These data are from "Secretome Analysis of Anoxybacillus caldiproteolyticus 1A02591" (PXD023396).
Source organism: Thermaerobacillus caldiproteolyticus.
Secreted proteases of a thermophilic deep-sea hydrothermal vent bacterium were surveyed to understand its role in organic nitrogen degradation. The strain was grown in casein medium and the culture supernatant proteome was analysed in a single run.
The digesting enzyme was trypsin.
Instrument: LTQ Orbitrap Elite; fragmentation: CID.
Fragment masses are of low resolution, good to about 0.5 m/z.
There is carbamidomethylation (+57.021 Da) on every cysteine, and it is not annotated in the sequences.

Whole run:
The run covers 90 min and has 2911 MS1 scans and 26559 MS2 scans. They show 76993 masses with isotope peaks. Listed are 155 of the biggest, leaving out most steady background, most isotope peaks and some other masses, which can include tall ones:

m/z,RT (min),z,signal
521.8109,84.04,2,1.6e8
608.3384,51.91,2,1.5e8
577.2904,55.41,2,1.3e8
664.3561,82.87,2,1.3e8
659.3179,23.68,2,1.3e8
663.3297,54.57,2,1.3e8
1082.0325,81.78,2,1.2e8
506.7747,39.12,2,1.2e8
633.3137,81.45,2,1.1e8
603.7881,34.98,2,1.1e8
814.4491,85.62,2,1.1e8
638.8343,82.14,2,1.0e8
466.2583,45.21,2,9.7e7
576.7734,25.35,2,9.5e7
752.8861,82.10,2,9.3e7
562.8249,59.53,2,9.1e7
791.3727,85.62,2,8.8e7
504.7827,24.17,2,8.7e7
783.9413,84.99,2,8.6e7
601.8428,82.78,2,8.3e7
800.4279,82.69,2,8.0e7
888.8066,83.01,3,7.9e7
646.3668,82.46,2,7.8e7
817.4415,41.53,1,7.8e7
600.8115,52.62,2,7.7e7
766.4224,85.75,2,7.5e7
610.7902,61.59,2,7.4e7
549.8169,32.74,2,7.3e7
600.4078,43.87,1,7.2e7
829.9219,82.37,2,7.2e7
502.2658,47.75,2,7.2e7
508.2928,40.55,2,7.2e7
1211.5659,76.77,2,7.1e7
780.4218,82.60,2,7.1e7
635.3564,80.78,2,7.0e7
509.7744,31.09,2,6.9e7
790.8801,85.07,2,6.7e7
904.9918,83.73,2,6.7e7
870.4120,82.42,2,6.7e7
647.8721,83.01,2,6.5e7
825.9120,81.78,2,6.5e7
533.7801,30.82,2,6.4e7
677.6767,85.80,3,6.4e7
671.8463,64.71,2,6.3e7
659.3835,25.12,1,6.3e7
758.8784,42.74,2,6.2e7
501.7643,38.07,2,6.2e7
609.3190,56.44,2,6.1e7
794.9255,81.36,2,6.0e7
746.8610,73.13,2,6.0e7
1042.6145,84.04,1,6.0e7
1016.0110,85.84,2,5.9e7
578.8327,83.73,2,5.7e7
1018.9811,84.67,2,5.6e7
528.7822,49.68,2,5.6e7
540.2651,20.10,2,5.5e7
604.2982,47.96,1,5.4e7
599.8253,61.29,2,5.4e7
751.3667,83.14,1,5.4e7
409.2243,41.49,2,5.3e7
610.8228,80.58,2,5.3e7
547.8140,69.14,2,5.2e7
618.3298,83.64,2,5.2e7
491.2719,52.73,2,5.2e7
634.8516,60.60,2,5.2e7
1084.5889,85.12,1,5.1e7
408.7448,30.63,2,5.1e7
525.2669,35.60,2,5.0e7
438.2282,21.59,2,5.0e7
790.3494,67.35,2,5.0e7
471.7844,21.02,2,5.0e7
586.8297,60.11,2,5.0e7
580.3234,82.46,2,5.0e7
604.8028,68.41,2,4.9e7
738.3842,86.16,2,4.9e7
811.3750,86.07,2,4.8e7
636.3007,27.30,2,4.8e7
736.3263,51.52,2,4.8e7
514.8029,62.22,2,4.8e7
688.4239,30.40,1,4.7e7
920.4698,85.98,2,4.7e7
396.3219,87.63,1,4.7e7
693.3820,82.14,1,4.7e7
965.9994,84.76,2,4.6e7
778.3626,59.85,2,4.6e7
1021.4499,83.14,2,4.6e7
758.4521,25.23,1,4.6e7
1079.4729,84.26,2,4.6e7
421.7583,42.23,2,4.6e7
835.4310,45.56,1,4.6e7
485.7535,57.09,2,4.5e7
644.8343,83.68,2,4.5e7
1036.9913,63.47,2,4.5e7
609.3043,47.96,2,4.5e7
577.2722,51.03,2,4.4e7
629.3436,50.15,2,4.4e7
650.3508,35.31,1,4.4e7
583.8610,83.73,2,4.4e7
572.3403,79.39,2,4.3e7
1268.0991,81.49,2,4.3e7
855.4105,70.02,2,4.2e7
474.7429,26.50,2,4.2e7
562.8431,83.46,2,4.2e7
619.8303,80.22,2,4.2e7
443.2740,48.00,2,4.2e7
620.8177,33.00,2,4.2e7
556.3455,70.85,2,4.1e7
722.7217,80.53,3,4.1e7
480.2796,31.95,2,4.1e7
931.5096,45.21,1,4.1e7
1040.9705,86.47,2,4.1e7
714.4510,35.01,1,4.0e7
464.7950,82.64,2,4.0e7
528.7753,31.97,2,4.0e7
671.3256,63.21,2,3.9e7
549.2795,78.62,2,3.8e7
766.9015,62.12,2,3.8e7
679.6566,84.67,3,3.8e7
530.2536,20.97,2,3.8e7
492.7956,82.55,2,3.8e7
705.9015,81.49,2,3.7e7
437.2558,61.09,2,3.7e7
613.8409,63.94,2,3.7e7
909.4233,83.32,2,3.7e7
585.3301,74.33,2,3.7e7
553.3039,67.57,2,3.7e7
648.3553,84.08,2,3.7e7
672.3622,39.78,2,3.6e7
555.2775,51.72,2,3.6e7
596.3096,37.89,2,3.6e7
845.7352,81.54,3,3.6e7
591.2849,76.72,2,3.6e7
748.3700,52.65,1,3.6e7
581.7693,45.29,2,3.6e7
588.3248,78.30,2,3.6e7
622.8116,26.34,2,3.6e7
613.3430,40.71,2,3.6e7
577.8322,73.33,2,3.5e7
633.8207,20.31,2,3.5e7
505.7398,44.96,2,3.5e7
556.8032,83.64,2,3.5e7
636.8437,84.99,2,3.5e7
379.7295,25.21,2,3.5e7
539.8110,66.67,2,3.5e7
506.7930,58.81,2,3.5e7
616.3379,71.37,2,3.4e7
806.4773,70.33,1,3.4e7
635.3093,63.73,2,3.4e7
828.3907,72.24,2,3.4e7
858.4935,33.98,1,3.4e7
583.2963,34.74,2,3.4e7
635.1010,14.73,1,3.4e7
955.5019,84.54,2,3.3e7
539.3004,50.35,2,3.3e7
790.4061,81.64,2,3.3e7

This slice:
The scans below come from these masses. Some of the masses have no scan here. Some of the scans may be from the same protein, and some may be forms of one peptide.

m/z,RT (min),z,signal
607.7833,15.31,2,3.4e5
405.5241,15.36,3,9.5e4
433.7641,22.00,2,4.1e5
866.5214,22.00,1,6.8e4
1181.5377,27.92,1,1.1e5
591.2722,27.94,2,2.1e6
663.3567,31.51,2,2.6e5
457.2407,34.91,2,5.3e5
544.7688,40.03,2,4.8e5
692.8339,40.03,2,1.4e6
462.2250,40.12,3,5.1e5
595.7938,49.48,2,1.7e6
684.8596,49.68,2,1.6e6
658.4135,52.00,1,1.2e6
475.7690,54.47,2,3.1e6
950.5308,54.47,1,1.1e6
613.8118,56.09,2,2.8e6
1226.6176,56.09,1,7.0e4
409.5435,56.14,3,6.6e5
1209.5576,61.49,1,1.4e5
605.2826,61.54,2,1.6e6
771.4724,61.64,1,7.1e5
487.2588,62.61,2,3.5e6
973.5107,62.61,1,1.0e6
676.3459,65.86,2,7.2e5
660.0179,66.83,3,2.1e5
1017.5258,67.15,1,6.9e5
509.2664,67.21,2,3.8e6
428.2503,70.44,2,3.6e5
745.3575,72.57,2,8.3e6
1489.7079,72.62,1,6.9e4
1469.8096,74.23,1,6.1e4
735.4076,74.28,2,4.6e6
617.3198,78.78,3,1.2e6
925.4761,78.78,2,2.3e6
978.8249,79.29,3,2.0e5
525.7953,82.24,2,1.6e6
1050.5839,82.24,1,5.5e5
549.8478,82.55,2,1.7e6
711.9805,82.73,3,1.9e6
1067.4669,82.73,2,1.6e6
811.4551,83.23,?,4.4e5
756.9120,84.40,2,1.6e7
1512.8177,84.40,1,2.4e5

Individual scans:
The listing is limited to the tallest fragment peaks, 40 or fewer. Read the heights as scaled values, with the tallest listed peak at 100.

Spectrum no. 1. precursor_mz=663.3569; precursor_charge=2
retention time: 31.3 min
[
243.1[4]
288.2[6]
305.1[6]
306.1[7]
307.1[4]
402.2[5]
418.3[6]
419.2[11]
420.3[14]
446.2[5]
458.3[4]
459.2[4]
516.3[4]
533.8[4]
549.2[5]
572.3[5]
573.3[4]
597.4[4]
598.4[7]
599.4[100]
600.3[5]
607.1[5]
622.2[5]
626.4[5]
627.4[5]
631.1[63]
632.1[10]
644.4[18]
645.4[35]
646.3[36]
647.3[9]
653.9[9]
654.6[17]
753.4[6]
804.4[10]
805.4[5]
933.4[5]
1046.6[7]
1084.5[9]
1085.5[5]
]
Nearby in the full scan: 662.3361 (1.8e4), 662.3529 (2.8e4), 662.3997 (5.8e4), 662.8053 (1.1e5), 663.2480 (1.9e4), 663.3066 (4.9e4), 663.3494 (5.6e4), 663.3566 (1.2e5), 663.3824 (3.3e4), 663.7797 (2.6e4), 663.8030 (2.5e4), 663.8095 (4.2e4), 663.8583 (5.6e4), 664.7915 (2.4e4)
Top candidate: IKTDDHIELNK (0.90)
Explained peaks:
- 753.4: y6
- 1084.5: y9
- 607.1: y10^2+
- 458.3: b4
- 243.1: y2-18
- 598.4: y5-18
- 599.4: y5-17
- 654.6: parent-18^2+
- 600.3: y5-17 iso1
- 1085.5: y9 iso1

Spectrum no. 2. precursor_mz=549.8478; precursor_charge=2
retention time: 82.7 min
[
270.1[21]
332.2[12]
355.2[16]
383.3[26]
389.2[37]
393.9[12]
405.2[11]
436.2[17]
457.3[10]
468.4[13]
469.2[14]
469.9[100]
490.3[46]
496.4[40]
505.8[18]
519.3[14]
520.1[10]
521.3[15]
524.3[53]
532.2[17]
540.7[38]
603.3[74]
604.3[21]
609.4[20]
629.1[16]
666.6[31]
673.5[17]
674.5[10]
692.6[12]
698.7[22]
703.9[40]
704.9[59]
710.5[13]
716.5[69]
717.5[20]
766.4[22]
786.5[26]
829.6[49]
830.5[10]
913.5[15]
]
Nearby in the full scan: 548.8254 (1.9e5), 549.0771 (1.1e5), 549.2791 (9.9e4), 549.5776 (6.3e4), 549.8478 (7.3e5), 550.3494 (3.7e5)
Top candidate: IGVIILTGAGGK (0.99)
Explained peaks:
- 332.2: y4
- 389.2: y5
- 490.3: y6
- 603.3: y7
- 716.5: y8
- 829.6: y9
- 270.1: b3
- 383.3: b4
- 496.4: b5
- 609.4: b6
- 710.5: b7
- 355.2: a4
- 468.4: a5
- 540.7: parent-18^2+
- 604.3: y7 iso1
- 717.5: y8 iso1
- 830.5: y9 iso1

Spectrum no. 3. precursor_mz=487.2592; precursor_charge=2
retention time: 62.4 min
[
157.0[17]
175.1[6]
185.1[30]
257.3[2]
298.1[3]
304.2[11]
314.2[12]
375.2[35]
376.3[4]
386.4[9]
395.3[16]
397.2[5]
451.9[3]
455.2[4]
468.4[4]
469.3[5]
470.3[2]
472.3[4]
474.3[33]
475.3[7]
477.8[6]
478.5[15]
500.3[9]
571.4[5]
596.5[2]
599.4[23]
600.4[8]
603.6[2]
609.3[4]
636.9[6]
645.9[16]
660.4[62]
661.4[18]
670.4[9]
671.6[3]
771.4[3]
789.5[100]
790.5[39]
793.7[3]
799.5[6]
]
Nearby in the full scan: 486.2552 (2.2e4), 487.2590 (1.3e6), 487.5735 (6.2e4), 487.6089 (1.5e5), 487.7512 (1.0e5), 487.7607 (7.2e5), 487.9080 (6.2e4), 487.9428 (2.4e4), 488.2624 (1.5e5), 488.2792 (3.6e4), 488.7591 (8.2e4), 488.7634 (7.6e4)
Top candidate: AIEWVAER (0.99)
Explained peaks:
- 175.1: y1
- 304.2: y2
- 375.2: y3
- 474.3: y4
- 660.4: y5
- 789.5: y6
- 395.3: y6^2+
- 451.9: y7^2+
- 185.1: b2
- 314.2: b3
- 500.3: b4
- 599.4: b5
- 670.4: b6
- 799.5: b7
- 386.4: y6-18^2+
- 472.3: a4
- 571.4: a5
- 157.0: a2 or y1-18
- 478.5: parent-18^2+
- 376.3: y3 iso1
- 475.3: y4 iso1
- 600.4: b5 iso1
- 661.4: y5 iso1
- 790.5: y6 iso1

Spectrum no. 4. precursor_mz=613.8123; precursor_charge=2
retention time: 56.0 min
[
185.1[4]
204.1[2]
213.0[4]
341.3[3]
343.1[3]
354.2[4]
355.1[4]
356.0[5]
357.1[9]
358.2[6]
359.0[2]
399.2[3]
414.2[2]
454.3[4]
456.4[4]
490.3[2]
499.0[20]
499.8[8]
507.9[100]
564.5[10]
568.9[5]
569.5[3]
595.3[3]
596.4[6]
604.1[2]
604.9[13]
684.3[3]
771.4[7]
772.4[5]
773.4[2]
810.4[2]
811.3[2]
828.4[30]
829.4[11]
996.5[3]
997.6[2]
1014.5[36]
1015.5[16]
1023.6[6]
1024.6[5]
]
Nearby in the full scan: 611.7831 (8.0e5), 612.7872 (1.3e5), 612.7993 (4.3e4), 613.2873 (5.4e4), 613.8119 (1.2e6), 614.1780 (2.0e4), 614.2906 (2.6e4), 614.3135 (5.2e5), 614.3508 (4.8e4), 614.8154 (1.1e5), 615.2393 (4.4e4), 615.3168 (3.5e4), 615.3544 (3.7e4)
Top candidate: VLWGSDDLHGK (0.99)
Explained peaks:
- 204.1: y2
- 341.3: y3
- 454.3: y4
- 684.3: y6
- 771.4: y7
- 828.4: y8
- 1014.5: y9
- 507.9: y9^2+
- 564.5: y10^2+
- 213.0: b2
- 399.2: b3
- 456.4: b4
- 1023.6: b9
- 810.4: y8-18
- 811.3: y8-17
- 996.5: y9-18
- 499.0: y9-18^2+
- 185.1: a2
- 604.9: parent-18^2+
- 772.4: y7 iso1
- 829.4: y8 iso1
- 997.6: y9-18 iso1
- 1015.5: y9 iso1
- 1024.6: b9 iso1

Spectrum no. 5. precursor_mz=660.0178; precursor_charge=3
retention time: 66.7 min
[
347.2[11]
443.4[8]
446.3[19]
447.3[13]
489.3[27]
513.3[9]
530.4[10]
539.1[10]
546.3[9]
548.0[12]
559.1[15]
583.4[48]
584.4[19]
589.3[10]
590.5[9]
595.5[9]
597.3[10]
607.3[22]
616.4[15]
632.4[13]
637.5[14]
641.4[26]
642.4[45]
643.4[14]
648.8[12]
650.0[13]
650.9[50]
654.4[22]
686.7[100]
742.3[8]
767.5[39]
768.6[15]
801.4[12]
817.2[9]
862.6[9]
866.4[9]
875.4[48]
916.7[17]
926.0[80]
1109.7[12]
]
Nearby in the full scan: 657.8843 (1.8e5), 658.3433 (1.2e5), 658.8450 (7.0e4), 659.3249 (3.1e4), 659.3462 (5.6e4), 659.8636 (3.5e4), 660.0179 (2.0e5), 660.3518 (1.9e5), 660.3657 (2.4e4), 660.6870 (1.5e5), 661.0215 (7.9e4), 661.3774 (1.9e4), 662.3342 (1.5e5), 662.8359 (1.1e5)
Top candidate: KTFTEPGTYSVIAHVTAR (0.99)
Explained peaks:
- 347.2: y3
- 446.3: y4
- 583.4: y5
- 654.4: y6
- 767.5: y7
- 559.1: y10^2+
- 686.7: y13^2+
- 801.4: y15^2+
- 875.4: y16^2+
- 607.3: b5
- 862.6: b8
- 513.3: b9^2+
- 589.3: b5-18
- 597.3: b11-18^2+
- 584.4: y5 iso1
- 768.6: y7 iso1

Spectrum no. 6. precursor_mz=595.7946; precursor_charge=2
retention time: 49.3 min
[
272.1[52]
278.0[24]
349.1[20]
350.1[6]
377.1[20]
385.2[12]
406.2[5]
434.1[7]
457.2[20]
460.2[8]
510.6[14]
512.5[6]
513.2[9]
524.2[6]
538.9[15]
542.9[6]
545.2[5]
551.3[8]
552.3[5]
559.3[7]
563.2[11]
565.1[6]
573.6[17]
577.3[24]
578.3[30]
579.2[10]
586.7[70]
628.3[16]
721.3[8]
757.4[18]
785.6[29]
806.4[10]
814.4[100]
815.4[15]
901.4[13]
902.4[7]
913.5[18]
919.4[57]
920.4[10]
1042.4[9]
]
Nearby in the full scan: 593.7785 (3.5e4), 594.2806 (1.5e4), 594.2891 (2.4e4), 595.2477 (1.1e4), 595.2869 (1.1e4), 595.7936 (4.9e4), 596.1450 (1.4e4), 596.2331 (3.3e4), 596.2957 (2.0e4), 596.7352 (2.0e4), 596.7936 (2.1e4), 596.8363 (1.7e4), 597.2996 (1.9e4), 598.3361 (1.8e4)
Top candidate: GGYVGEDQIPR (0.99)
Explained peaks:
- 272.1: y2
- 385.2: y3
- 513.2: y4
- 628.3: y5
- 757.4: y6
- 814.4: y7
- 913.5: y8
- 457.2: y8^2+
- 538.9: y9^2+
- 278.0: b3
- 377.1: b4
- 434.1: b5
- 563.2: b6
- 806.4: b8
- 919.4: b9
- 545.2: b6-18
- 901.4: b9-18
- 349.1: a4
- 406.2: a5
- 586.7: parent-18^2+
- 815.4: y7 iso1
- 920.4: b9 iso1

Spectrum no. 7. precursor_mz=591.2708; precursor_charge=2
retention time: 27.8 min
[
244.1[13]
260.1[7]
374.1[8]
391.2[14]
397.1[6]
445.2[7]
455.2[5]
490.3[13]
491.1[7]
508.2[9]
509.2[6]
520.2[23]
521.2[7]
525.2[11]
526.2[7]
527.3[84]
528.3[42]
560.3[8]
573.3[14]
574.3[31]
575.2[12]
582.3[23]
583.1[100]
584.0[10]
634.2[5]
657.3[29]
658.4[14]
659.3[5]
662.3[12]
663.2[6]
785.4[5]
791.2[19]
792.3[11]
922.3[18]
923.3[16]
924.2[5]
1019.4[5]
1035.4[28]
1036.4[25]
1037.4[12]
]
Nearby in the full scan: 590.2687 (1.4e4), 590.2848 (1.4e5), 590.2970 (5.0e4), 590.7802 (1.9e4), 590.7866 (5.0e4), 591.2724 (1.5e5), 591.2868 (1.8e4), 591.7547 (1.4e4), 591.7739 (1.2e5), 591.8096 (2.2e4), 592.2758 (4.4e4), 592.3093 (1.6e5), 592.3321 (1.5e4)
Top candidate: [Gln->pyro-Glu]-QGNNQHEMLK (0.99)
Explained peaks:
- 260.1: y2
- 391.2: y3
- 520.2: y4
- 657.3: y5
- 785.4: y6
- 397.1: b4
- 525.2: b5
- 662.3: b6
- 791.2: b7
- 922.3: b8
- 1035.4: b9
- 374.1: y3-17
- 508.2: b5-17
- 634.2: a6
- 582.3: parent-18^2+
- 583.1: parent-17^2+
- 521.2: y4 iso1
- 658.4: y5 iso1
- 663.2: b6 iso1
- 792.3: b7 iso1

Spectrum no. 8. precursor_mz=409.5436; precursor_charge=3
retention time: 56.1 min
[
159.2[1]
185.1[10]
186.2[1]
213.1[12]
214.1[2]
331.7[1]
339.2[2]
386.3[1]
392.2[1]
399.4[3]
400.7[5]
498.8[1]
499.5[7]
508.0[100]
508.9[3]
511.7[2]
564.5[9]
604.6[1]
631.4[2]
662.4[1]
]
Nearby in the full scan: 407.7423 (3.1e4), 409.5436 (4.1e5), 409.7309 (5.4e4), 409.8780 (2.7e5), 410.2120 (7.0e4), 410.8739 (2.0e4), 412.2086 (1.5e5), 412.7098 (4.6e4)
Same neutral mass as scan 4, at another charge and at about the same time. Shared peaks include scan 4's b2, b3, y9^2+ and y10^2+.
Top candidate: VLWGSDDLHGK (0.90)
Explained peaks:
- 508.0: y9^2+
- 564.5: y10^2+
- 213.1: b2
- 399.4: b3
- 185.1: a2

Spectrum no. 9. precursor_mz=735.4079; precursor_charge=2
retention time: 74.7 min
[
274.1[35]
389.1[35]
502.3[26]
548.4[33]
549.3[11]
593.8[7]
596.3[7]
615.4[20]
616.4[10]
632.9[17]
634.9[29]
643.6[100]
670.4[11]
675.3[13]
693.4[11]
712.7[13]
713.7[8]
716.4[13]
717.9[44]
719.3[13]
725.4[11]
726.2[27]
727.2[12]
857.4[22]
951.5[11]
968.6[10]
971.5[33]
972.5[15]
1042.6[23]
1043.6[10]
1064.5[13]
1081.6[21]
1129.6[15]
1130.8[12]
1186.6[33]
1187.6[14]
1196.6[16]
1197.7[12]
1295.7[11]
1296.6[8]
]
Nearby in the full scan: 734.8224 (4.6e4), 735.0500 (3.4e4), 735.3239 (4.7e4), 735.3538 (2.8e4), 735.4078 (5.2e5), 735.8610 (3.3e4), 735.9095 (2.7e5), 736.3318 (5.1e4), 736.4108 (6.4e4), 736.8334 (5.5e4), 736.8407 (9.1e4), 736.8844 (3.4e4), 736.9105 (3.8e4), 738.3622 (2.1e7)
Top candidate: AIVGSANNQLLDVR (0.99)
Explained peaks:
- 274.1: y2
- 389.1: y3
- 502.3: y4
- 615.4: y5
- 857.4: y7
- 971.5: y8
- 1042.6: y9
- 1129.6: y10
- 1186.6: y11
- 593.8: y11^2+
- 643.6: y12^2+
- 968.6: b10
- 1081.6: b11
- 1196.6: b12
- 1295.7: b13
- 725.4: y6-18
- 596.3: b7-17
- 951.5: b10-17
- 1064.5: b11-17
- 726.2: parent-18^2+
- 616.4: y5 iso1
- 972.5: y8 iso1
- 1043.6: y9 iso1
- 1187.6: y11 iso1
- 1197.7: b12 iso1
- 1296.6: b13 iso1

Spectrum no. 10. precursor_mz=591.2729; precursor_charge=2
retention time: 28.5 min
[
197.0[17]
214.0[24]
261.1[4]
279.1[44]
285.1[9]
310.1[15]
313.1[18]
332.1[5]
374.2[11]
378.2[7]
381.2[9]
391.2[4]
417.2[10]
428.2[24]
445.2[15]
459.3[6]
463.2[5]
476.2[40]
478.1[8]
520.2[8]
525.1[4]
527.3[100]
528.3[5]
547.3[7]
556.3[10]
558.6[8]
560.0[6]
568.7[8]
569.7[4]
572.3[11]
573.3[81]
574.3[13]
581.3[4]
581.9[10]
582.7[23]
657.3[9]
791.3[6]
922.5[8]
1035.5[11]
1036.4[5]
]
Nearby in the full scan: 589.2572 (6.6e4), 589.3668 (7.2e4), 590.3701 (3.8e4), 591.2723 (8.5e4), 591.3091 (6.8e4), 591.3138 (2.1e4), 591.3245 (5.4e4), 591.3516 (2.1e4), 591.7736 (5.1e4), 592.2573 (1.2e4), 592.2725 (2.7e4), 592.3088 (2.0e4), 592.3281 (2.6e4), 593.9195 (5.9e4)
The same precursor as scan 7. The peaks in common include scan 7's b5, b7, b8, b9, y3, y4 and y5.
Top candidate: [Gln->pyro-Glu]-QGNNQHEMLK (0.95)
Explained peaks:
- 391.2: y3
- 520.2: y4
- 657.3: y5
- 525.1: b5
- 791.3: b7
- 922.5: b8
- 1035.5: b9
- 374.2: y3-17
- 1036.4: b9 iso1

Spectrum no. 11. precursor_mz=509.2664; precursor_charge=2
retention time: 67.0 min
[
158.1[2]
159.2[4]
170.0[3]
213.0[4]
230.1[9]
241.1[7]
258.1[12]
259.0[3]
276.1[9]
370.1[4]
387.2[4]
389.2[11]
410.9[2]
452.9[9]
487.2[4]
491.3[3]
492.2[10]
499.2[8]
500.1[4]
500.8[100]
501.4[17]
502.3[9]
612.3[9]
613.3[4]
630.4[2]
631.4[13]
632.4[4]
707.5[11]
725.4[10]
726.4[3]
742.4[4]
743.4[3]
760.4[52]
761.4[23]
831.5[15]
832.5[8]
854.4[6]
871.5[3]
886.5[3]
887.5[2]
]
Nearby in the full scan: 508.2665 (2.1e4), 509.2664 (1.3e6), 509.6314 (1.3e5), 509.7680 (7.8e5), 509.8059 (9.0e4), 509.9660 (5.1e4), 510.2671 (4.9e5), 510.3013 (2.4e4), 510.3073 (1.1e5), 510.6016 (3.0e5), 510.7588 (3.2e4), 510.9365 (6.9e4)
Top candidate: WAEEILEK (0.99)
Explained peaks:
- 276.1: y2
- 389.2: y3
- 502.3: y4
- 631.4: y5
- 760.4: y6
- 831.5: y7
- 258.1: b2
- 387.2: b3
- 871.5: b7
- 241.1: b2-17
- 370.1: b3-17
- 499.2: b4-17
- 612.3: b5-17
- 725.4: b6-17
- 854.4: b7-17
- 230.1: a2
- 632.4: y5 iso1
- 726.4: b6-17 iso1
- 761.4: y6 iso1
- 832.5: y7 iso1

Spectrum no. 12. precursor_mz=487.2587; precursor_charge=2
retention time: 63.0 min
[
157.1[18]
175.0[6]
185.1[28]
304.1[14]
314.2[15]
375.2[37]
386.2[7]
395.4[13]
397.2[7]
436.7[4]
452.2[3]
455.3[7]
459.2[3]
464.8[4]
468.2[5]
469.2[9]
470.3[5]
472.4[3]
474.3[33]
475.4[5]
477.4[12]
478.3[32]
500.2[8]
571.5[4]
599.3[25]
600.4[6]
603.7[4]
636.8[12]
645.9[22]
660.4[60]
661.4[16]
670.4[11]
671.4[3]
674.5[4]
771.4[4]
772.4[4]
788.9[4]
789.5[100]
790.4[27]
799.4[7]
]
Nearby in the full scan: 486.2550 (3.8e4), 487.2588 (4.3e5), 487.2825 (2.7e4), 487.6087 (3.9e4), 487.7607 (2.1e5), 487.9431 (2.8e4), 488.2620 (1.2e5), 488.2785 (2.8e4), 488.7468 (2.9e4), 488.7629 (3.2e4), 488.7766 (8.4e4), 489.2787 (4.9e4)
Same precursor as scan 3. The peaks in common include scan 3's b7, y1, y2, y3, y4, y5, y6 and y6^2+.
Top candidate: AIEWVAER (0.99)
Explained peaks:
- 175.0: y1
- 304.1: y2
- 375.2: y3
- 474.3: y4
- 660.4: y5
- 789.5: y6
- 395.4: y6^2+
- 185.1: b2
- 314.2: b3
- 500.2: b4
- 599.3: b5
- 670.4: b6
- 799.4: b7
- 772.4: y6-17
- 386.2: y6-18^2+
- 157.1: a2 or y1-18
- 478.3: parent-18^2+
- 475.4: y4 iso1
- 600.4: b5 iso1
- 661.4: y5 iso1
- 671.4: b6 iso1
- 790.4: y6 iso1

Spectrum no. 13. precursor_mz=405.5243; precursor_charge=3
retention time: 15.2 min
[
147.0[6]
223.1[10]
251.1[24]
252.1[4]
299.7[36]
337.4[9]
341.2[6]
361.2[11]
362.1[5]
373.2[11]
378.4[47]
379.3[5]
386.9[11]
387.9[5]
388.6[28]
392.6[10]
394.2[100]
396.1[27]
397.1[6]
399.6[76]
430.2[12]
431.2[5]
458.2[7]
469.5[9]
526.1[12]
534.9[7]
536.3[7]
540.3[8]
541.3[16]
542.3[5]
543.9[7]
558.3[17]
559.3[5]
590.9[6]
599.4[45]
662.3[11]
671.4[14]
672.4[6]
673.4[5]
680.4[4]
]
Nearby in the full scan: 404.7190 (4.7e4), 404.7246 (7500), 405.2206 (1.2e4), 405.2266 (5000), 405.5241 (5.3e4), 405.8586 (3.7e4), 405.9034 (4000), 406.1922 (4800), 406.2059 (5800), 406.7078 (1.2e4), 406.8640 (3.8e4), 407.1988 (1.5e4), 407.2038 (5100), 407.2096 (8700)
Top candidate: QGNNQHEM[Oxidation]LK (0.95)
Explained peaks:
- 147.0: y1
- 536.3: y4
- 337.4: y5^2+
- 458.2: y7^2+
- 543.9: y9^2+
- 469.5: b8-18^2+
- 399.6: parent-18^3+

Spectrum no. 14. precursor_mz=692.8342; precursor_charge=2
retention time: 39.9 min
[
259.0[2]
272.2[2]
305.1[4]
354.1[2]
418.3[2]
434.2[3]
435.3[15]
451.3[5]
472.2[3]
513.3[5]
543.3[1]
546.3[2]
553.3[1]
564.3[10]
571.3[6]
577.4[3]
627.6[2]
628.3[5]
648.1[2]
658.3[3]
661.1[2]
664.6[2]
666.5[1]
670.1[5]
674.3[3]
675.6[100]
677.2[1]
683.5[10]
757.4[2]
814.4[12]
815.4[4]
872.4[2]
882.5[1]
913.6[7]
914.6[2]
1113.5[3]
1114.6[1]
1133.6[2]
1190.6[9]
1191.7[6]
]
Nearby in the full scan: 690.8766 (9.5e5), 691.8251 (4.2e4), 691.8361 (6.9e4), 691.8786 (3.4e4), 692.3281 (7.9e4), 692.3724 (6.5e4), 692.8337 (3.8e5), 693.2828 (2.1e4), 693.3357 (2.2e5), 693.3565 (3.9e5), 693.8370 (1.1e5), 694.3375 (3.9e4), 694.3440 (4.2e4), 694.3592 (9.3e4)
Relative to scan 6, the neutral mass is about 194.08 Da heavier. Recurring here: that scan's y2, y4, y7 and y8. Moved by the same mass: that scan's b3 to 472.2 (b5 here), b4 to 571.3 (b6 here), b9 to 1113.5 (b11 here).
Top candidate: GHGGYVGEDQIPR (0.99)
Explained peaks:
- 272.2: y2
- 513.3: y4
- 814.4: y7
- 913.6: y8
- 1190.6: y11
- 472.2: b5
- 571.3: b6
- 872.4: b9
- 1113.5: b11
- 553.3: b6-18
- 683.5: parent-18^2+
- 815.4: y7 iso1
- 914.6: y8 iso1
- 1114.6: b11 iso1
- 1191.7: y11 iso1

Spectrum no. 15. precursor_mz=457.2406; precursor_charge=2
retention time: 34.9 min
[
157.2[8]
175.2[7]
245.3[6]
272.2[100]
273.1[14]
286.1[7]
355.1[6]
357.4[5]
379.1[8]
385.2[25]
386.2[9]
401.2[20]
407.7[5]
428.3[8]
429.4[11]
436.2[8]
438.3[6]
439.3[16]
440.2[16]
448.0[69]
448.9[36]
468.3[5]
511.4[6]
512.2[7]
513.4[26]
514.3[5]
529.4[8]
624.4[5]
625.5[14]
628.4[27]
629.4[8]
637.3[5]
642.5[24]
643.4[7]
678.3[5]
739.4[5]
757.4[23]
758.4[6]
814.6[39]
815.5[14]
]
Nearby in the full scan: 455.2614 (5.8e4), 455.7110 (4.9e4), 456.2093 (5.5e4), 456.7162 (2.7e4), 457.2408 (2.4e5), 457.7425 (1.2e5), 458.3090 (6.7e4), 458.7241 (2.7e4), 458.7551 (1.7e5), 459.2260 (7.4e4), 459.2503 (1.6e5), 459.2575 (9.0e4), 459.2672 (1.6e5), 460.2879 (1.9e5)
Compared with scan 6, the neutral mass is about 277.11 Da lighter. The peaks in common include that scan's y2, y3, y4, y5, y6 and y7. Moved by the same mass: that scan's b5 to 157.2 (b2 here), b6 to 286.1 (b3 here), b9 to 642.5 (b6 here).
Top candidate: VGEDQIPR (0.99)
Explained peaks:
- 175.2: y1
- 272.2: y2
- 385.2: y3
- 513.4: y4
- 628.4: y5
- 757.4: y6
- 814.6: y7
- 407.7: y7^2+
- 157.2: b2
- 286.1: b3
- 401.2: b4
- 642.5: b6
- 512.2: b5-17
- 624.4: b6-18
- 448.0: parent-18^2+
- 386.2: y3 iso1
- 514.3: y4 iso1
- 629.4: y5 iso1
- 643.4: b6 iso1
- 758.4: y6 iso1
- 815.5: y7 iso1

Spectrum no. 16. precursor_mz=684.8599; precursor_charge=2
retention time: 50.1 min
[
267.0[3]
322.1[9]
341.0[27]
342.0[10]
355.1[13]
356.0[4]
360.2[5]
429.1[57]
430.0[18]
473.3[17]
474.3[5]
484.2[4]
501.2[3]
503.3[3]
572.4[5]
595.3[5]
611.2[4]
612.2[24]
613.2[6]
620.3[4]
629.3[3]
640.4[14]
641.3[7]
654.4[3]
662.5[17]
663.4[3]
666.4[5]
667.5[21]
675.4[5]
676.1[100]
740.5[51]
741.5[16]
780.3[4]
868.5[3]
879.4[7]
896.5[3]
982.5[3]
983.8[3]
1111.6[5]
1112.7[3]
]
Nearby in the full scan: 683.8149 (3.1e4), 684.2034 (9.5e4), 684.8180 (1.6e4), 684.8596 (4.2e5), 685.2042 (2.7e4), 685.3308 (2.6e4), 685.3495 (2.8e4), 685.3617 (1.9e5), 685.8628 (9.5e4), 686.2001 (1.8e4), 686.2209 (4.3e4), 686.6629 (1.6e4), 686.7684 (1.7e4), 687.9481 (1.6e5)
Top candidate: QEENQPAVLNVK (0.99)
Explained peaks:
- 360.2: y3
- 473.3: y4
- 572.4: y5
- 322.1: y6^2+
- 740.5: y7
- 868.5: y8
- 982.5: y9
- 1111.6: y10
- 501.2: b4
- 629.3: b5
- 896.5: b8
- 484.2: b4-17
- 611.2: b5-18
- 612.2: b5-17
- 780.3: b7-17
- 879.4: b8-17
- 676.1: parent-18^2+
- 474.3: y4 iso1
- 613.2: b5-17 iso1
- 741.5: y7 iso1
- 1112.7: y10 iso1

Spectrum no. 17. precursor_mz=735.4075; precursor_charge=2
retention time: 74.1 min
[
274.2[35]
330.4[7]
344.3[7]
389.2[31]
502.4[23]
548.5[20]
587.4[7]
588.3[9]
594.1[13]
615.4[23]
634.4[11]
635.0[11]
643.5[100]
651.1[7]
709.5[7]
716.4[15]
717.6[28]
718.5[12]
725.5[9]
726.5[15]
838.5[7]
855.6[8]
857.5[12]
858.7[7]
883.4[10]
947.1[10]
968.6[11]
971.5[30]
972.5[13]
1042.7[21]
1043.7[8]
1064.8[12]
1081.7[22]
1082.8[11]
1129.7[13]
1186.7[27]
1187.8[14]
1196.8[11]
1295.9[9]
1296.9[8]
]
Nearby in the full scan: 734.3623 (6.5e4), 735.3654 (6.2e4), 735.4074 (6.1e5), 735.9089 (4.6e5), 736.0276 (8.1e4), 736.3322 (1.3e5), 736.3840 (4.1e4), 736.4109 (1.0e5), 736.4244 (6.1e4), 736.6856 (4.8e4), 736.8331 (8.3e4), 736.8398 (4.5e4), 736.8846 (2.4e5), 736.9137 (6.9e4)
The same precursor as scan 9. The peaks in common include that scan's y5, y7, y8, y9, y10, y11, y11^2+ and y12^2+.
Top candidate: AIVGSANNQLLDVR (0.99)
Explained peaks:
- 274.2: y2
- 389.2: y3
- 502.4: y4
- 615.4: y5
- 857.5: y7
- 971.5: y8
- 1042.7: y9
- 1129.7: y10
- 1186.7: y11
- 594.1: y11^2+
- 643.5: y12^2+
- 855.6: b9
- 968.6: b10
- 1081.7: b11
- 1196.8: b12
- 1295.9: b13
- 725.5: y6-18
- 709.5: b8-18
- 838.5: b9-17
- 1064.8: b11-17
- 858.7: y7 iso1
- 972.5: y8 iso1
- 1043.7: y9 iso1
- 1082.8: b11 iso1
- 1187.8: y11 iso1
- 1296.9: b13 iso1

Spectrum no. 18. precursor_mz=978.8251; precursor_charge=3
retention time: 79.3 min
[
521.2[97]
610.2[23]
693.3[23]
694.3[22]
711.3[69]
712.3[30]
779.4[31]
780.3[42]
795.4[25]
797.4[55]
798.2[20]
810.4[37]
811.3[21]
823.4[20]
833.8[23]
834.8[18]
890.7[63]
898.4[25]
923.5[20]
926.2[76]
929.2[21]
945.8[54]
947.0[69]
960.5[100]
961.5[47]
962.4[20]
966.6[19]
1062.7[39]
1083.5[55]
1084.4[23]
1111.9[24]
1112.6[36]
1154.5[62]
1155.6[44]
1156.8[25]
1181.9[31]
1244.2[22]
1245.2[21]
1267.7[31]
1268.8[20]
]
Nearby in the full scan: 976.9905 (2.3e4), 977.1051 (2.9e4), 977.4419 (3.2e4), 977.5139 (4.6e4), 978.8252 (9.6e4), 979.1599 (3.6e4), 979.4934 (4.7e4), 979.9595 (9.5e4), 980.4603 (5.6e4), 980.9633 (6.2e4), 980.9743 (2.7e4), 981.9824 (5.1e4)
Top candidate: IKTDDHIELNKETEIACLVTYGNEK with an M+1 precursor (0.90)
Explained peaks:
- 610.2: y5
- 711.3: y6
- 810.4: y7
- 923.5: y8
- 1083.5: y9
- 1154.5: y10
- 1267.7: y11
- 898.4: y23^3+
- 823.4: b7
- 833.8: b14^2+
- 890.7: b15^2+
- 926.2: b16^2+
- 1062.7: b18^2+
- 1111.9: b19^2+
- 1244.2: b21^2+
- 693.3: b6-17 or y6-18
- 712.3: y6 iso1
- 811.3: y7 iso1
- 1084.4: y9 iso1
- 1155.6: y10 iso1
- 1268.8: y11 iso1

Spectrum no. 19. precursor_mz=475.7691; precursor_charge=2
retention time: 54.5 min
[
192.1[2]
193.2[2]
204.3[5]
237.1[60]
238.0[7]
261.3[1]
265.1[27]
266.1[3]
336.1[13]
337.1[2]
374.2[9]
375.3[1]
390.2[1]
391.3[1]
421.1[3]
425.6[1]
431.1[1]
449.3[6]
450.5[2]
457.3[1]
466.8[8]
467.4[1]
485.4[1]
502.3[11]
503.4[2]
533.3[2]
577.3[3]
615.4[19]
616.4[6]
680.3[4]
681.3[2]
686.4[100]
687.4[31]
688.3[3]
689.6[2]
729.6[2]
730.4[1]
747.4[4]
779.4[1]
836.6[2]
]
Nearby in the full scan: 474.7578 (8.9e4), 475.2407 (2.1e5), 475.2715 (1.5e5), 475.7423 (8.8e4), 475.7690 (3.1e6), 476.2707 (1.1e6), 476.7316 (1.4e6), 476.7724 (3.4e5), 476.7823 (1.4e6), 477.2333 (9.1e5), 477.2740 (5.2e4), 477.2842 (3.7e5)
Top candidate: TYAIQGLGK (0.99)
Explained peaks:
- 204.3: y2
- 374.2: y4
- 502.3: y5
- 615.4: y6
- 686.4: y7
- 265.1: b2
- 336.1: b3
- 449.3: b4
- 577.3: b5
- 747.4: b7
- 237.1: a2
- 466.8: parent-18^2+
- 375.3: y4 iso1
- 503.4: y5 iso1
- 687.4: y7 iso1

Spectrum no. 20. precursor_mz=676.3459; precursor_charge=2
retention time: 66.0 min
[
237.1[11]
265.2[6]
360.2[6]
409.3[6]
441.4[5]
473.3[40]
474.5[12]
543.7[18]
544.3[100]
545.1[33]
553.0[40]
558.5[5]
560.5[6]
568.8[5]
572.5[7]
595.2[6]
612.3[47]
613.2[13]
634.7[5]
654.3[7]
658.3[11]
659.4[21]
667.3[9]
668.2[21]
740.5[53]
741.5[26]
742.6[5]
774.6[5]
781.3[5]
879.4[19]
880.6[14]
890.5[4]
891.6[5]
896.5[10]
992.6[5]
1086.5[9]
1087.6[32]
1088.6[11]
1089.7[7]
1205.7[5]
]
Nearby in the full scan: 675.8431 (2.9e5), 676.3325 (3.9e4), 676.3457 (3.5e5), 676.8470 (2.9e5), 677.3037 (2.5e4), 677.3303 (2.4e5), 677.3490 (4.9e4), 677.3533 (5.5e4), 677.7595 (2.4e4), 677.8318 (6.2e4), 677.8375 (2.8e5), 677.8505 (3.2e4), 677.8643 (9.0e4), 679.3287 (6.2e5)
Compared with scan 16, the neutral mass is about 17.03 Da lighter. Shared peaks include that scan's y3, y4, y5 and y7. Shifted by that mass: scan 16's b5 to 612.3, b8 to 879.4.
Top candidate: [Gln->pyro-Glu]-QEENQPAVLNVK (0.90)
Explained peaks:
- 360.2: y3
- 473.3: y4
- 572.5: y5
- 740.5: y7
- 612.3: b5
- 879.4: b8
- 992.6: b9
- 1205.7: b11
- 595.2: b5-17
- 667.3: parent-18^2+
- 668.2: parent-17^2+
- 474.5: y4 iso1
- 613.2: b5 iso1
- 741.5: y7 iso1

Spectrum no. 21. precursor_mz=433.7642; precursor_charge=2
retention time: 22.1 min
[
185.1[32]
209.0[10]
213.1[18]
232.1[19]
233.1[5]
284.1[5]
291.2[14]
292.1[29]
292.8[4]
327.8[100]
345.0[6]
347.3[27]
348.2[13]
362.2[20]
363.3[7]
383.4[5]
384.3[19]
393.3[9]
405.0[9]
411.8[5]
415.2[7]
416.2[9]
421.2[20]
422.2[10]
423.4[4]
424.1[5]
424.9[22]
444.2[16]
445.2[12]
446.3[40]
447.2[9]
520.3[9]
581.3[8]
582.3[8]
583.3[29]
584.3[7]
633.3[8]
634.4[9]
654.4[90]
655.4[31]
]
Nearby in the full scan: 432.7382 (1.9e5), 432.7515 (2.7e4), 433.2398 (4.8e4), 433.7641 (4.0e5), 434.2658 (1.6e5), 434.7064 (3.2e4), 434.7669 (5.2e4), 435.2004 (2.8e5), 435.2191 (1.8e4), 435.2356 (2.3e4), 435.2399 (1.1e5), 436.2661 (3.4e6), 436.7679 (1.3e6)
Compared with scan 5, this peptide measures about 1111.52 Da lighter. The peaks in common include scan 5's y3, y4, y5 and y6.
Top candidate: VIAHVTAR (0.99)
Explained peaks:
- 347.3: y3
- 446.3: y4
- 583.3: y5
- 654.4: y6
- 327.8: y6^2+
- 384.3: y7^2+
- 213.1: b2
- 284.1: b3
- 421.2: b4
- 520.3: b5
- 185.1: a2
- 393.3: a4
- 424.9: parent-18^2+
- 447.2: y4 iso1
- 584.3: y5 iso1
- 655.4: y6 iso1

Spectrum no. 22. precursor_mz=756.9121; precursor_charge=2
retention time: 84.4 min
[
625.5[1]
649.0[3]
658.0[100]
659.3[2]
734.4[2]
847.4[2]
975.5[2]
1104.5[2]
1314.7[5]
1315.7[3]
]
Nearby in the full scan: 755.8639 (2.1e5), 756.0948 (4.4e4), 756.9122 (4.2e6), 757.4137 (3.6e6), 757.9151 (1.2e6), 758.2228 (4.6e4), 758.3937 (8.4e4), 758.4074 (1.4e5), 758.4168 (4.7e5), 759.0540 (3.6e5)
Top candidate: VVPLEQLEEETVK (0.90)
Explained peaks:
- 734.4: y6
- 847.4: y7
- 975.5: y8
- 1104.5: y9
- 1314.7: y11
- 658.0: y11^2+
- 649.0: y11-18^2+
- 1315.7: y11 iso1

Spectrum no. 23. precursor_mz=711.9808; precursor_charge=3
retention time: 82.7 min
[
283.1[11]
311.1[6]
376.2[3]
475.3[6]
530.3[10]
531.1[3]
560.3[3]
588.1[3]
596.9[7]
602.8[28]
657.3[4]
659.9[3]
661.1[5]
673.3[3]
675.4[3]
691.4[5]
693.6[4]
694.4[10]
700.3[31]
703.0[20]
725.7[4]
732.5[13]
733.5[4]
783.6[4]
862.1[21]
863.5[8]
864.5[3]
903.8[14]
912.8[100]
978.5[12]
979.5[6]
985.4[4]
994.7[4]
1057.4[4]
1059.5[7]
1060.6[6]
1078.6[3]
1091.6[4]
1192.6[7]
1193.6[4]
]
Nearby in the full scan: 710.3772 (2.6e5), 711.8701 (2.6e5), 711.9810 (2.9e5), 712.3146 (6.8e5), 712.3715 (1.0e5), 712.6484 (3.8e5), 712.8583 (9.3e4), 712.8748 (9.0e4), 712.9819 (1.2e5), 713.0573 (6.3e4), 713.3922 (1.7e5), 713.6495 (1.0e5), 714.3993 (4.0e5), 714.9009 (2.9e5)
Top candidate: FYTGTDMGTTPDDFVHAMK (0.90)
Explained peaks:
- 732.5: y6
- 1059.5: y9
- 530.3: y9^2+
- 659.9: y12^2+
- 862.1: y16^2+
- 912.8: y17^2+
- 311.1: b2
- 602.8: y17-18^3+
- 1057.4: b10-18
- 283.1: a2
- 903.8: y17-18^2+ or y17-17^2+
- 733.5: y6 iso1

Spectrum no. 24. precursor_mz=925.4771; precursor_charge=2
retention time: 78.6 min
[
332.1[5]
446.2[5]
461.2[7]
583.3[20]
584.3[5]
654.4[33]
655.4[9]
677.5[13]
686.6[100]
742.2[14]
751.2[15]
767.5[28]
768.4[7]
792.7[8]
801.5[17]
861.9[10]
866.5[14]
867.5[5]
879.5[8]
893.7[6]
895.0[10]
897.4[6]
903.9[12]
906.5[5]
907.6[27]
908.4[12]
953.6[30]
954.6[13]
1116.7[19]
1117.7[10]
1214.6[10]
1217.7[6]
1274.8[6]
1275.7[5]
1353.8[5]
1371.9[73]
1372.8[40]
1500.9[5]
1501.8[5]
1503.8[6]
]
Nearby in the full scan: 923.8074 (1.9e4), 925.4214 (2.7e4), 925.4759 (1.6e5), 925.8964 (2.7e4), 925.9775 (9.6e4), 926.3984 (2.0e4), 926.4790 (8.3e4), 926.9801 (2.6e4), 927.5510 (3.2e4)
Relative to scan 5, the neutral mass is about 128.09 Da lighter. Recurring here: that scan's y4, y5, y6, y7, y13^2+ and y15^2+.
Top candidate: TFTEPGTYSVIAHVTAR (0.99)
Explained peaks:
- 446.2: y4
- 583.3: y5
- 654.4: y6
- 767.5: y7
- 866.5: y8
- 953.6: y9
- 1116.7: y10
- 1217.7: y11
- 1274.8: y12
- 1371.9: y13
- 686.6: y13^2+
- 1500.9: y14
- 751.2: y14^2+
- 801.5: y15^2+
- 897.4: b8
- 1503.8: b14
- 1353.8: y13-18
- 677.5: y13-18^2+
- 332.1: b3-18
- 461.2: b4-18
- 879.5: b8-18
- 584.3: y5 iso1
- 655.4: y6 iso1
- 768.4: y7 iso1
- 867.5: y8 iso1
- 954.6: y9 iso1
- 1117.7: y10 iso1
- 1275.7: y12 iso1
- 1372.8: y13 iso1
- 1501.8: y14 iso1

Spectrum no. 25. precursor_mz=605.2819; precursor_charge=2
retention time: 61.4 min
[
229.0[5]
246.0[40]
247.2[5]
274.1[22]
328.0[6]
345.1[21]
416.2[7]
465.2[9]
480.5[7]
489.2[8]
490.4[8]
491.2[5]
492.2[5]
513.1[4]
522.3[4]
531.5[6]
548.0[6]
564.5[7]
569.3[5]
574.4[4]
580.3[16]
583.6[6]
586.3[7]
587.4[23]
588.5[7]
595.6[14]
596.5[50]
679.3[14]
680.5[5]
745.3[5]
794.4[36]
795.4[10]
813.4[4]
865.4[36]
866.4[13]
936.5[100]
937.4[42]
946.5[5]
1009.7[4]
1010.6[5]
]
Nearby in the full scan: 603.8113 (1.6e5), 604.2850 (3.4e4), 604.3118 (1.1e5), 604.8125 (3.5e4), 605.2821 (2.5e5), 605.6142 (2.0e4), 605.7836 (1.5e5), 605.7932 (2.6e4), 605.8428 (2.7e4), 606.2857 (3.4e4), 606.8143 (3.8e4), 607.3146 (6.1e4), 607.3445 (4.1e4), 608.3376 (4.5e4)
Top candidate: CIAADVDFGGGK (0.99)
Explained peaks:
- 465.2: y5
- 580.3: y6
- 679.3: y7
- 794.4: y8
- 865.4: y9
- 936.5: y10
- 274.1: b2
- 345.1: b3
- 416.2: b4
- 745.3: b7
- 513.1: b5-18
- 246.0: a2
- 596.5: parent-18^2+
- 680.5: y7 iso1
- 795.4: y8 iso1
- 866.4: y9 iso1
- 937.4: y10 iso1

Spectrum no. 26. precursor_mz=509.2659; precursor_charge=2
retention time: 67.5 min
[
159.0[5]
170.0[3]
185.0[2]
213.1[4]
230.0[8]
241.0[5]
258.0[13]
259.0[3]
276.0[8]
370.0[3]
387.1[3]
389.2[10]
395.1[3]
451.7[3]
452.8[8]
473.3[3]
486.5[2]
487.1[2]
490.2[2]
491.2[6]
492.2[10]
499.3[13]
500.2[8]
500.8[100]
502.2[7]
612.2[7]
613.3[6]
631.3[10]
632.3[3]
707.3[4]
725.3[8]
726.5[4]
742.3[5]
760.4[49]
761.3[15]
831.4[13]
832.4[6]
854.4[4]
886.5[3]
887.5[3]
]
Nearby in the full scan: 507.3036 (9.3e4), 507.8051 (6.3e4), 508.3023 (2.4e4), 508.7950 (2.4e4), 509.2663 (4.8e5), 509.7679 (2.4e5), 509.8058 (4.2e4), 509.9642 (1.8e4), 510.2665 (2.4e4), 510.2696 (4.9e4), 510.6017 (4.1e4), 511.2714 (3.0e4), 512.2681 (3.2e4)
The same precursor as scan 11. Recurring here: that scan's b2, b3, y2, y3, y4, y5, y6 and y7.
Top candidate: WAEEILEK (0.99)
Explained peaks:
- 276.0: y2
- 389.2: y3
- 502.2: y4
- 631.3: y5
- 760.4: y6
- 831.4: y7
- 258.0: b2
- 387.1: b3
- 230.0: a2
- 632.3: y5 iso1
- 761.3: y6 iso1
- 832.4: y7 iso1

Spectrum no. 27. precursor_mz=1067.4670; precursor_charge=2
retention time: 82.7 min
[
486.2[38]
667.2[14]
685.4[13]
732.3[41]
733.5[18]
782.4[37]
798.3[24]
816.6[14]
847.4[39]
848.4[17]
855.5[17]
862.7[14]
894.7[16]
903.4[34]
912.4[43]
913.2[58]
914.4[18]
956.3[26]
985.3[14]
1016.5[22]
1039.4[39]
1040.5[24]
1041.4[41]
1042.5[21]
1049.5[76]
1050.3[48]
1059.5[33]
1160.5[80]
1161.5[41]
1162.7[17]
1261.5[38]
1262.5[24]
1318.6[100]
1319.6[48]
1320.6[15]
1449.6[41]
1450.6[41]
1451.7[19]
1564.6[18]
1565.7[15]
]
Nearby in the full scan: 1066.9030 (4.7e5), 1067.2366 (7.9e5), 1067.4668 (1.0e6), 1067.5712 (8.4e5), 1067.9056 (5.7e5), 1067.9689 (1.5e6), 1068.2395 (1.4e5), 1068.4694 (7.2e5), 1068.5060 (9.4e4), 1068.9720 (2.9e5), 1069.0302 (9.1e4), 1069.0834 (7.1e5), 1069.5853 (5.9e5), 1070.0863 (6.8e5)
Same neutral mass as scan 23, at another charge and at about the same time. Recurring here: scan 23's y6, y9 and y17^2+.
Top candidate: FYTGTDMGTTPDDFVHAMK (0.99)
Explained peaks:
- 486.2: y4
- 732.3: y6
- 847.4: y7
- 1059.5: y9
- 1160.5: y10
- 1261.5: y11
- 1318.6: y12
- 1449.6: y13
- 1564.6: y14
- 912.4: y17^2+
- 667.2: b6-18
- 798.3: b7-18
- 956.3: b9-18
- 733.5: y6 iso1
- 848.4: y7 iso1
- 1161.5: y10 iso1
- 1262.5: y11 iso1
- 1319.6: y12 iso1
- 1450.6: y13 iso1
- 1565.7: y14 iso1

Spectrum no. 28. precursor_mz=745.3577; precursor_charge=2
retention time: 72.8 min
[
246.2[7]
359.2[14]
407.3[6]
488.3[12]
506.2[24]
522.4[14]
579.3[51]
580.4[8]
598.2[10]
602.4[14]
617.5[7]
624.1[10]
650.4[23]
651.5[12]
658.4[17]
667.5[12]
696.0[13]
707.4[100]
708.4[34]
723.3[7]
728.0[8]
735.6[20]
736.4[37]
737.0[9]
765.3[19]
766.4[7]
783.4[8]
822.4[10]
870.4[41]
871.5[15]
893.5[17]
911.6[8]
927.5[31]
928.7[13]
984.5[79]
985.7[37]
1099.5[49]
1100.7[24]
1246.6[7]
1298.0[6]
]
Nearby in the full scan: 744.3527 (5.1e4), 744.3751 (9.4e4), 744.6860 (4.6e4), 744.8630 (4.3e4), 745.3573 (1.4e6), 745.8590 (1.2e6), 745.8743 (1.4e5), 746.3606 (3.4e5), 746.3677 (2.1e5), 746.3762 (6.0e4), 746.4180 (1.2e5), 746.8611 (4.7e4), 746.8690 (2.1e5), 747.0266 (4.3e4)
Top candidate: VGSFDGGYGAGYLAR (0.99)
Explained peaks:
- 246.2: y2
- 359.2: y3
- 522.4: y4
- 579.3: y5
- 650.4: y6
- 707.4: y7
- 870.4: y8
- 927.5: y9
- 984.5: y10
- 1099.5: y11
- 1246.6: y12
- 624.1: y12^2+
- 667.5: y13^2+
- 696.0: y14^2+
- 506.2: b5
- 783.4: b8
- 658.4: y13-18^2+
- 488.3: b5-18
- 765.3: b8-18
- 822.4: b9-18
- 893.5: b10-18
- 736.4: parent-18^2+
- 580.4: y5 iso1
- 651.5: y6 iso1
- 708.4: y7 iso1
- 766.4: b8-18 iso1
- 871.5: y8 iso1
- 928.7: y9 iso1
- 985.7: y10 iso1
- 1100.7: y11 iso1

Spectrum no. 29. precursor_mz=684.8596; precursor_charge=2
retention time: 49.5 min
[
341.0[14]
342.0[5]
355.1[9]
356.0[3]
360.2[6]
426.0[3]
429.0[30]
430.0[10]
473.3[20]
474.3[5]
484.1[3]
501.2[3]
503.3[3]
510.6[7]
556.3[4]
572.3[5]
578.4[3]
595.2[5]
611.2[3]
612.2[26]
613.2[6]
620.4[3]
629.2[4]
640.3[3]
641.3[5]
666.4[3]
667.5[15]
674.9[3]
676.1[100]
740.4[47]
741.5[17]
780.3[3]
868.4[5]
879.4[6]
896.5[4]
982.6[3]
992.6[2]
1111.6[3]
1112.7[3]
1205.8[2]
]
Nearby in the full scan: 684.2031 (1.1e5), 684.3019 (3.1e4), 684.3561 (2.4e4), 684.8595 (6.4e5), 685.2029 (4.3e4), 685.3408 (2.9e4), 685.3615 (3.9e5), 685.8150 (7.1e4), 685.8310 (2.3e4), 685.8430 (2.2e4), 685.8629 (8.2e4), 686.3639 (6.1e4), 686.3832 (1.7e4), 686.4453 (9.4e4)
The same precursor as scan 16. Shared peaks include scan 16's b5, b8, y3, y4, y5, y7, y9 and y10.
Top candidate: QEENQPAVLNVK (0.99)
Explained peaks:
- 360.2: y3
- 473.3: y4
- 572.3: y5
- 740.4: y7
- 982.6: y9
- 1111.6: y10
- 556.3: y10^2+
- 501.2: b4
- 629.2: b5
- 896.5: b8
- 484.1: b4-17
- 611.2: b5-18
- 612.2: b5-17
- 780.3: b7-17
- 879.4: b8-17
- 992.6: b9-17
- 676.1: parent-18^2+
- 474.3: y4 iso1
- 613.2: b5-17 iso1
- 741.5: y7 iso1
- 1112.7: y10 iso1

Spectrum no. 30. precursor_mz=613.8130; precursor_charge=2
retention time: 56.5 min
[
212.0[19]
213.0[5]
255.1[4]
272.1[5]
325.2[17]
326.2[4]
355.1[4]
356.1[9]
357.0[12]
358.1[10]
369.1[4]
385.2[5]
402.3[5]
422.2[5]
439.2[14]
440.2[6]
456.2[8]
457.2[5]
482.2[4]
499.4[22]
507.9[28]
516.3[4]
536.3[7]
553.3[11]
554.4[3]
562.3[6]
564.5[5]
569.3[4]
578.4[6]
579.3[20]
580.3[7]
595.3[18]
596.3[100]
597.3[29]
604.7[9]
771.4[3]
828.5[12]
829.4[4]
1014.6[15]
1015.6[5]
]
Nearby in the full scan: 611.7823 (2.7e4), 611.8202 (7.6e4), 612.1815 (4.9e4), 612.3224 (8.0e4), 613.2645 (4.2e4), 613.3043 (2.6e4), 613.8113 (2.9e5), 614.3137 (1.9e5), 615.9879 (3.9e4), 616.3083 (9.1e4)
Same precursor as scan 4. Recurring here: scan 4's b4, y7, y8, y9, y9^2+ and y10^2+.
Top candidate: VLWGSDDLHGK (0.99)
Explained peaks:
- 569.3: y5
- 771.4: y7
- 828.5: y8
- 1014.6: y9
- 507.9: y9^2+
- 564.5: y10^2+
- 456.2: b4
- 604.7: parent-18^2+
- 829.4: y8 iso1
- 1015.6: y9 iso1

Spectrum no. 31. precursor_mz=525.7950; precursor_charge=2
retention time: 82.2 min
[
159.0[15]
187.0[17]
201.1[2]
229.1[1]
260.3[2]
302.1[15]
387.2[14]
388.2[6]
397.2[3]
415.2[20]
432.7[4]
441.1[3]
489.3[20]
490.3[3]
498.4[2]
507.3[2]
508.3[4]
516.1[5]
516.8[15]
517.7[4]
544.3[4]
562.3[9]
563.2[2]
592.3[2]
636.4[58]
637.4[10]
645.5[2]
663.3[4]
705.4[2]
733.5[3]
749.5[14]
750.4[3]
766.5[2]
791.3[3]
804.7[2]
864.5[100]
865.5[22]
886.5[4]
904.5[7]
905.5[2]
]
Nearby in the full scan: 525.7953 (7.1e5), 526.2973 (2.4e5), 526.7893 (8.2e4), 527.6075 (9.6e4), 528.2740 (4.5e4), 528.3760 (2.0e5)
Top candidate: SVDIFTQIK (0.99)
Explained peaks:
- 260.3: y2
- 388.2: y3
- 489.3: y4
- 636.4: y5
- 749.5: y6
- 864.5: y7
- 432.7: y7^2+
- 187.0: b2
- 302.1: b3
- 415.2: b4
- 562.3: b5
- 663.3: b6
- 791.3: b7
- 904.5: b8
- 397.2: b4-18
- 544.3: b5-18
- 886.5: b8-18
- 159.0: a2
- 387.2: a4
- 516.8: parent-18^2+
- 490.3: y4 iso1
- 563.2: b5 iso1
- 637.4: y5 iso1
- 750.4: y6 iso1
- 865.5: y7 iso1
- 905.5: b8 iso1

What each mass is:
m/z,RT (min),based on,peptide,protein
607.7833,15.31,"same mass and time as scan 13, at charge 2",QGNNQHEM[Oxidation]LK,YtkA-like domain-containing protein (A0A7V9Z5B5)
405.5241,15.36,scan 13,QGNNQHEM[Oxidation]LK,YtkA-like domain-containing protein (A0A7V9Z5B5)
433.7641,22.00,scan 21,VIAHVTAR,YtkA-like domain-containing protein (A0A7V9Z5B5)
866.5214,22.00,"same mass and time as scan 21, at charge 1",VIAHVTAR,YtkA-like domain-containing protein (A0A7V9Z5B5)
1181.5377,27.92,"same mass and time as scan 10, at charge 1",[Gln->pyro-Glu]-QGNNQHEMLK,YtkA-like domain-containing protein (A0A7V9Z5B5)
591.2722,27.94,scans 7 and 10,[Gln->pyro-Glu]-QGNNQHEMLK,YtkA-like domain-containing protein (A0A7V9Z5B5)
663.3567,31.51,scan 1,IKTDDHIELNK,YtkA-like domain-containing protein (A0A7V9Z5B5)
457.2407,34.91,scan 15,VGEDQIPR,menB
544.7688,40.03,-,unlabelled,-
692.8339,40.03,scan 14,GHGGYVGEDQIPR,menB
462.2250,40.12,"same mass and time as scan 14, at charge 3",GHGGYVGEDQIPR,menB
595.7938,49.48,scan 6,GGYVGEDQIPR,menB
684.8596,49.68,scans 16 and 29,QEENQPAVLNVK,YtkA-like domain-containing protein (A0A7V9Z5B5)
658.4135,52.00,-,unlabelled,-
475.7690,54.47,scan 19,TYAIQGLGK,Phenylalanine dehydrogenase (A0A7W0BZ31)
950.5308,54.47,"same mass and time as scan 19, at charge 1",TYAIQGLGK,Phenylalanine dehydrogenase (A0A7W0BZ31)
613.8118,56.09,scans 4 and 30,VLWGSDDLHGK,Phenylalanine dehydrogenase (A0A7W0BZ31)
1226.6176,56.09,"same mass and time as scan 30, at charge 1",VLWGSDDLHGK,Phenylalanine dehydrogenase (A0A7W0BZ31)
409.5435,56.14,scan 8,VLWGSDDLHGK,Phenylalanine dehydrogenase (A0A7W0BZ31)
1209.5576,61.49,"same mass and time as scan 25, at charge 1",CIAADVDFGGGK,Phenylalanine dehydrogenase (A0A7W0BZ31)
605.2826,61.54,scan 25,CIAADVDFGGGK,Phenylalanine dehydrogenase (A0A7W0BZ31)
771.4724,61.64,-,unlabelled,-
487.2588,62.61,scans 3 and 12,AIEWVAER,menB
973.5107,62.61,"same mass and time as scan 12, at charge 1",AIEWVAER,menB
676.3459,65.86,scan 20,[Gln->pyro-Glu]-QEENQPAVLNVK,YtkA-like domain-containing protein (A0A7V9Z5B5)
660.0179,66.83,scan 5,KTFTEPGTYSVIAHVTAR,YtkA-like domain-containing protein (A0A7V9Z5B5)
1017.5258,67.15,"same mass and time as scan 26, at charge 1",WAEEILEK,menB
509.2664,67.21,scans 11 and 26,WAEEILEK,menB
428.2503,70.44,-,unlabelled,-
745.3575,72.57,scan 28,VGSFDGGYGAGYLAR,menB
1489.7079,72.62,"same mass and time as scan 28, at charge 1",VGSFDGGYGAGYLAR,menB
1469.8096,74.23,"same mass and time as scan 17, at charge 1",AIVGSANNQLLDVR,Phenylalanine dehydrogenase (A0A7W0BZ31)
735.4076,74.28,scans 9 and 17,AIVGSANNQLLDVR,Phenylalanine dehydrogenase (A0A7W0BZ31)
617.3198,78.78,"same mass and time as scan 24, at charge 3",TFTEPGTYSVIAHVTAR,YtkA-like domain-containing protein (A0A7V9Z5B5)
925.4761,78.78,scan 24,TFTEPGTYSVIAHVTAR,YtkA-like domain-containing protein (A0A7V9Z5B5)
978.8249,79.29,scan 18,IKTDDHIELNKETEIACLVTYGNEK with an M+1 precursor,YtkA-like domain-containing protein (A0A7V9Z5B5)
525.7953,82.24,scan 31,SVDIFTQIK,Phenylalanine dehydrogenase (A0A7W0BZ31)
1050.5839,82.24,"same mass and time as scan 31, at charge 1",SVDIFTQIK,Phenylalanine dehydrogenase (A0A7W0BZ31)
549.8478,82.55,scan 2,IGVIILTGAGGK,menB
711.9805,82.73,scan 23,FYTGTDMGTTPDDFVHAMK,Phenylalanine dehydrogenase (A0A7W0BZ31)
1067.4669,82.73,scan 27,FYTGTDMGTTPDDFVHAMK,Phenylalanine dehydrogenase (A0A7W0BZ31)
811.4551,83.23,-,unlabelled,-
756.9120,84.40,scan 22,VVPLEQLEEETVK,menB
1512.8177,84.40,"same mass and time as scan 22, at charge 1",VVPLEQLEEETVK,menB

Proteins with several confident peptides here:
- Scans 1, 5, 7, 10, 13, 16, 18, 20, 21, 24 and 29: 7 peptides of YtkA-like domain-containing protein (HNR31_001013, A0A7V9Z5B5, Thermaerobacillus caldiproteolyticus). These scans cover residues 27-63, 77-86 and 99-116 of its 246 residues.
- Scans 2, 3, 6, 11, 12, 14, 15, 22, 26 and 28: 8 peptides of 1,4-dihydroxy-2-naphthoyl-CoA synthase (menB, A0A7V9Z4J4, Thermaerobacillus caldiproteolyticus). These scans cover residues 2-9, 57-68, 80-92, 146-160 and 191-211 of its 272 residues.
- Scans 4, 8, 9, 17, 19, 23, 25, 27, 30 and 31: 6 peptides of Phenylalanine dehydrogenase (HNR31_001958, A0A7W0BZ31, Thermaerobacillus caldiproteolyticus). These scans cover residues 10-18, 77-88, 118-136, 172-191 and 268-281 of its 378 residues.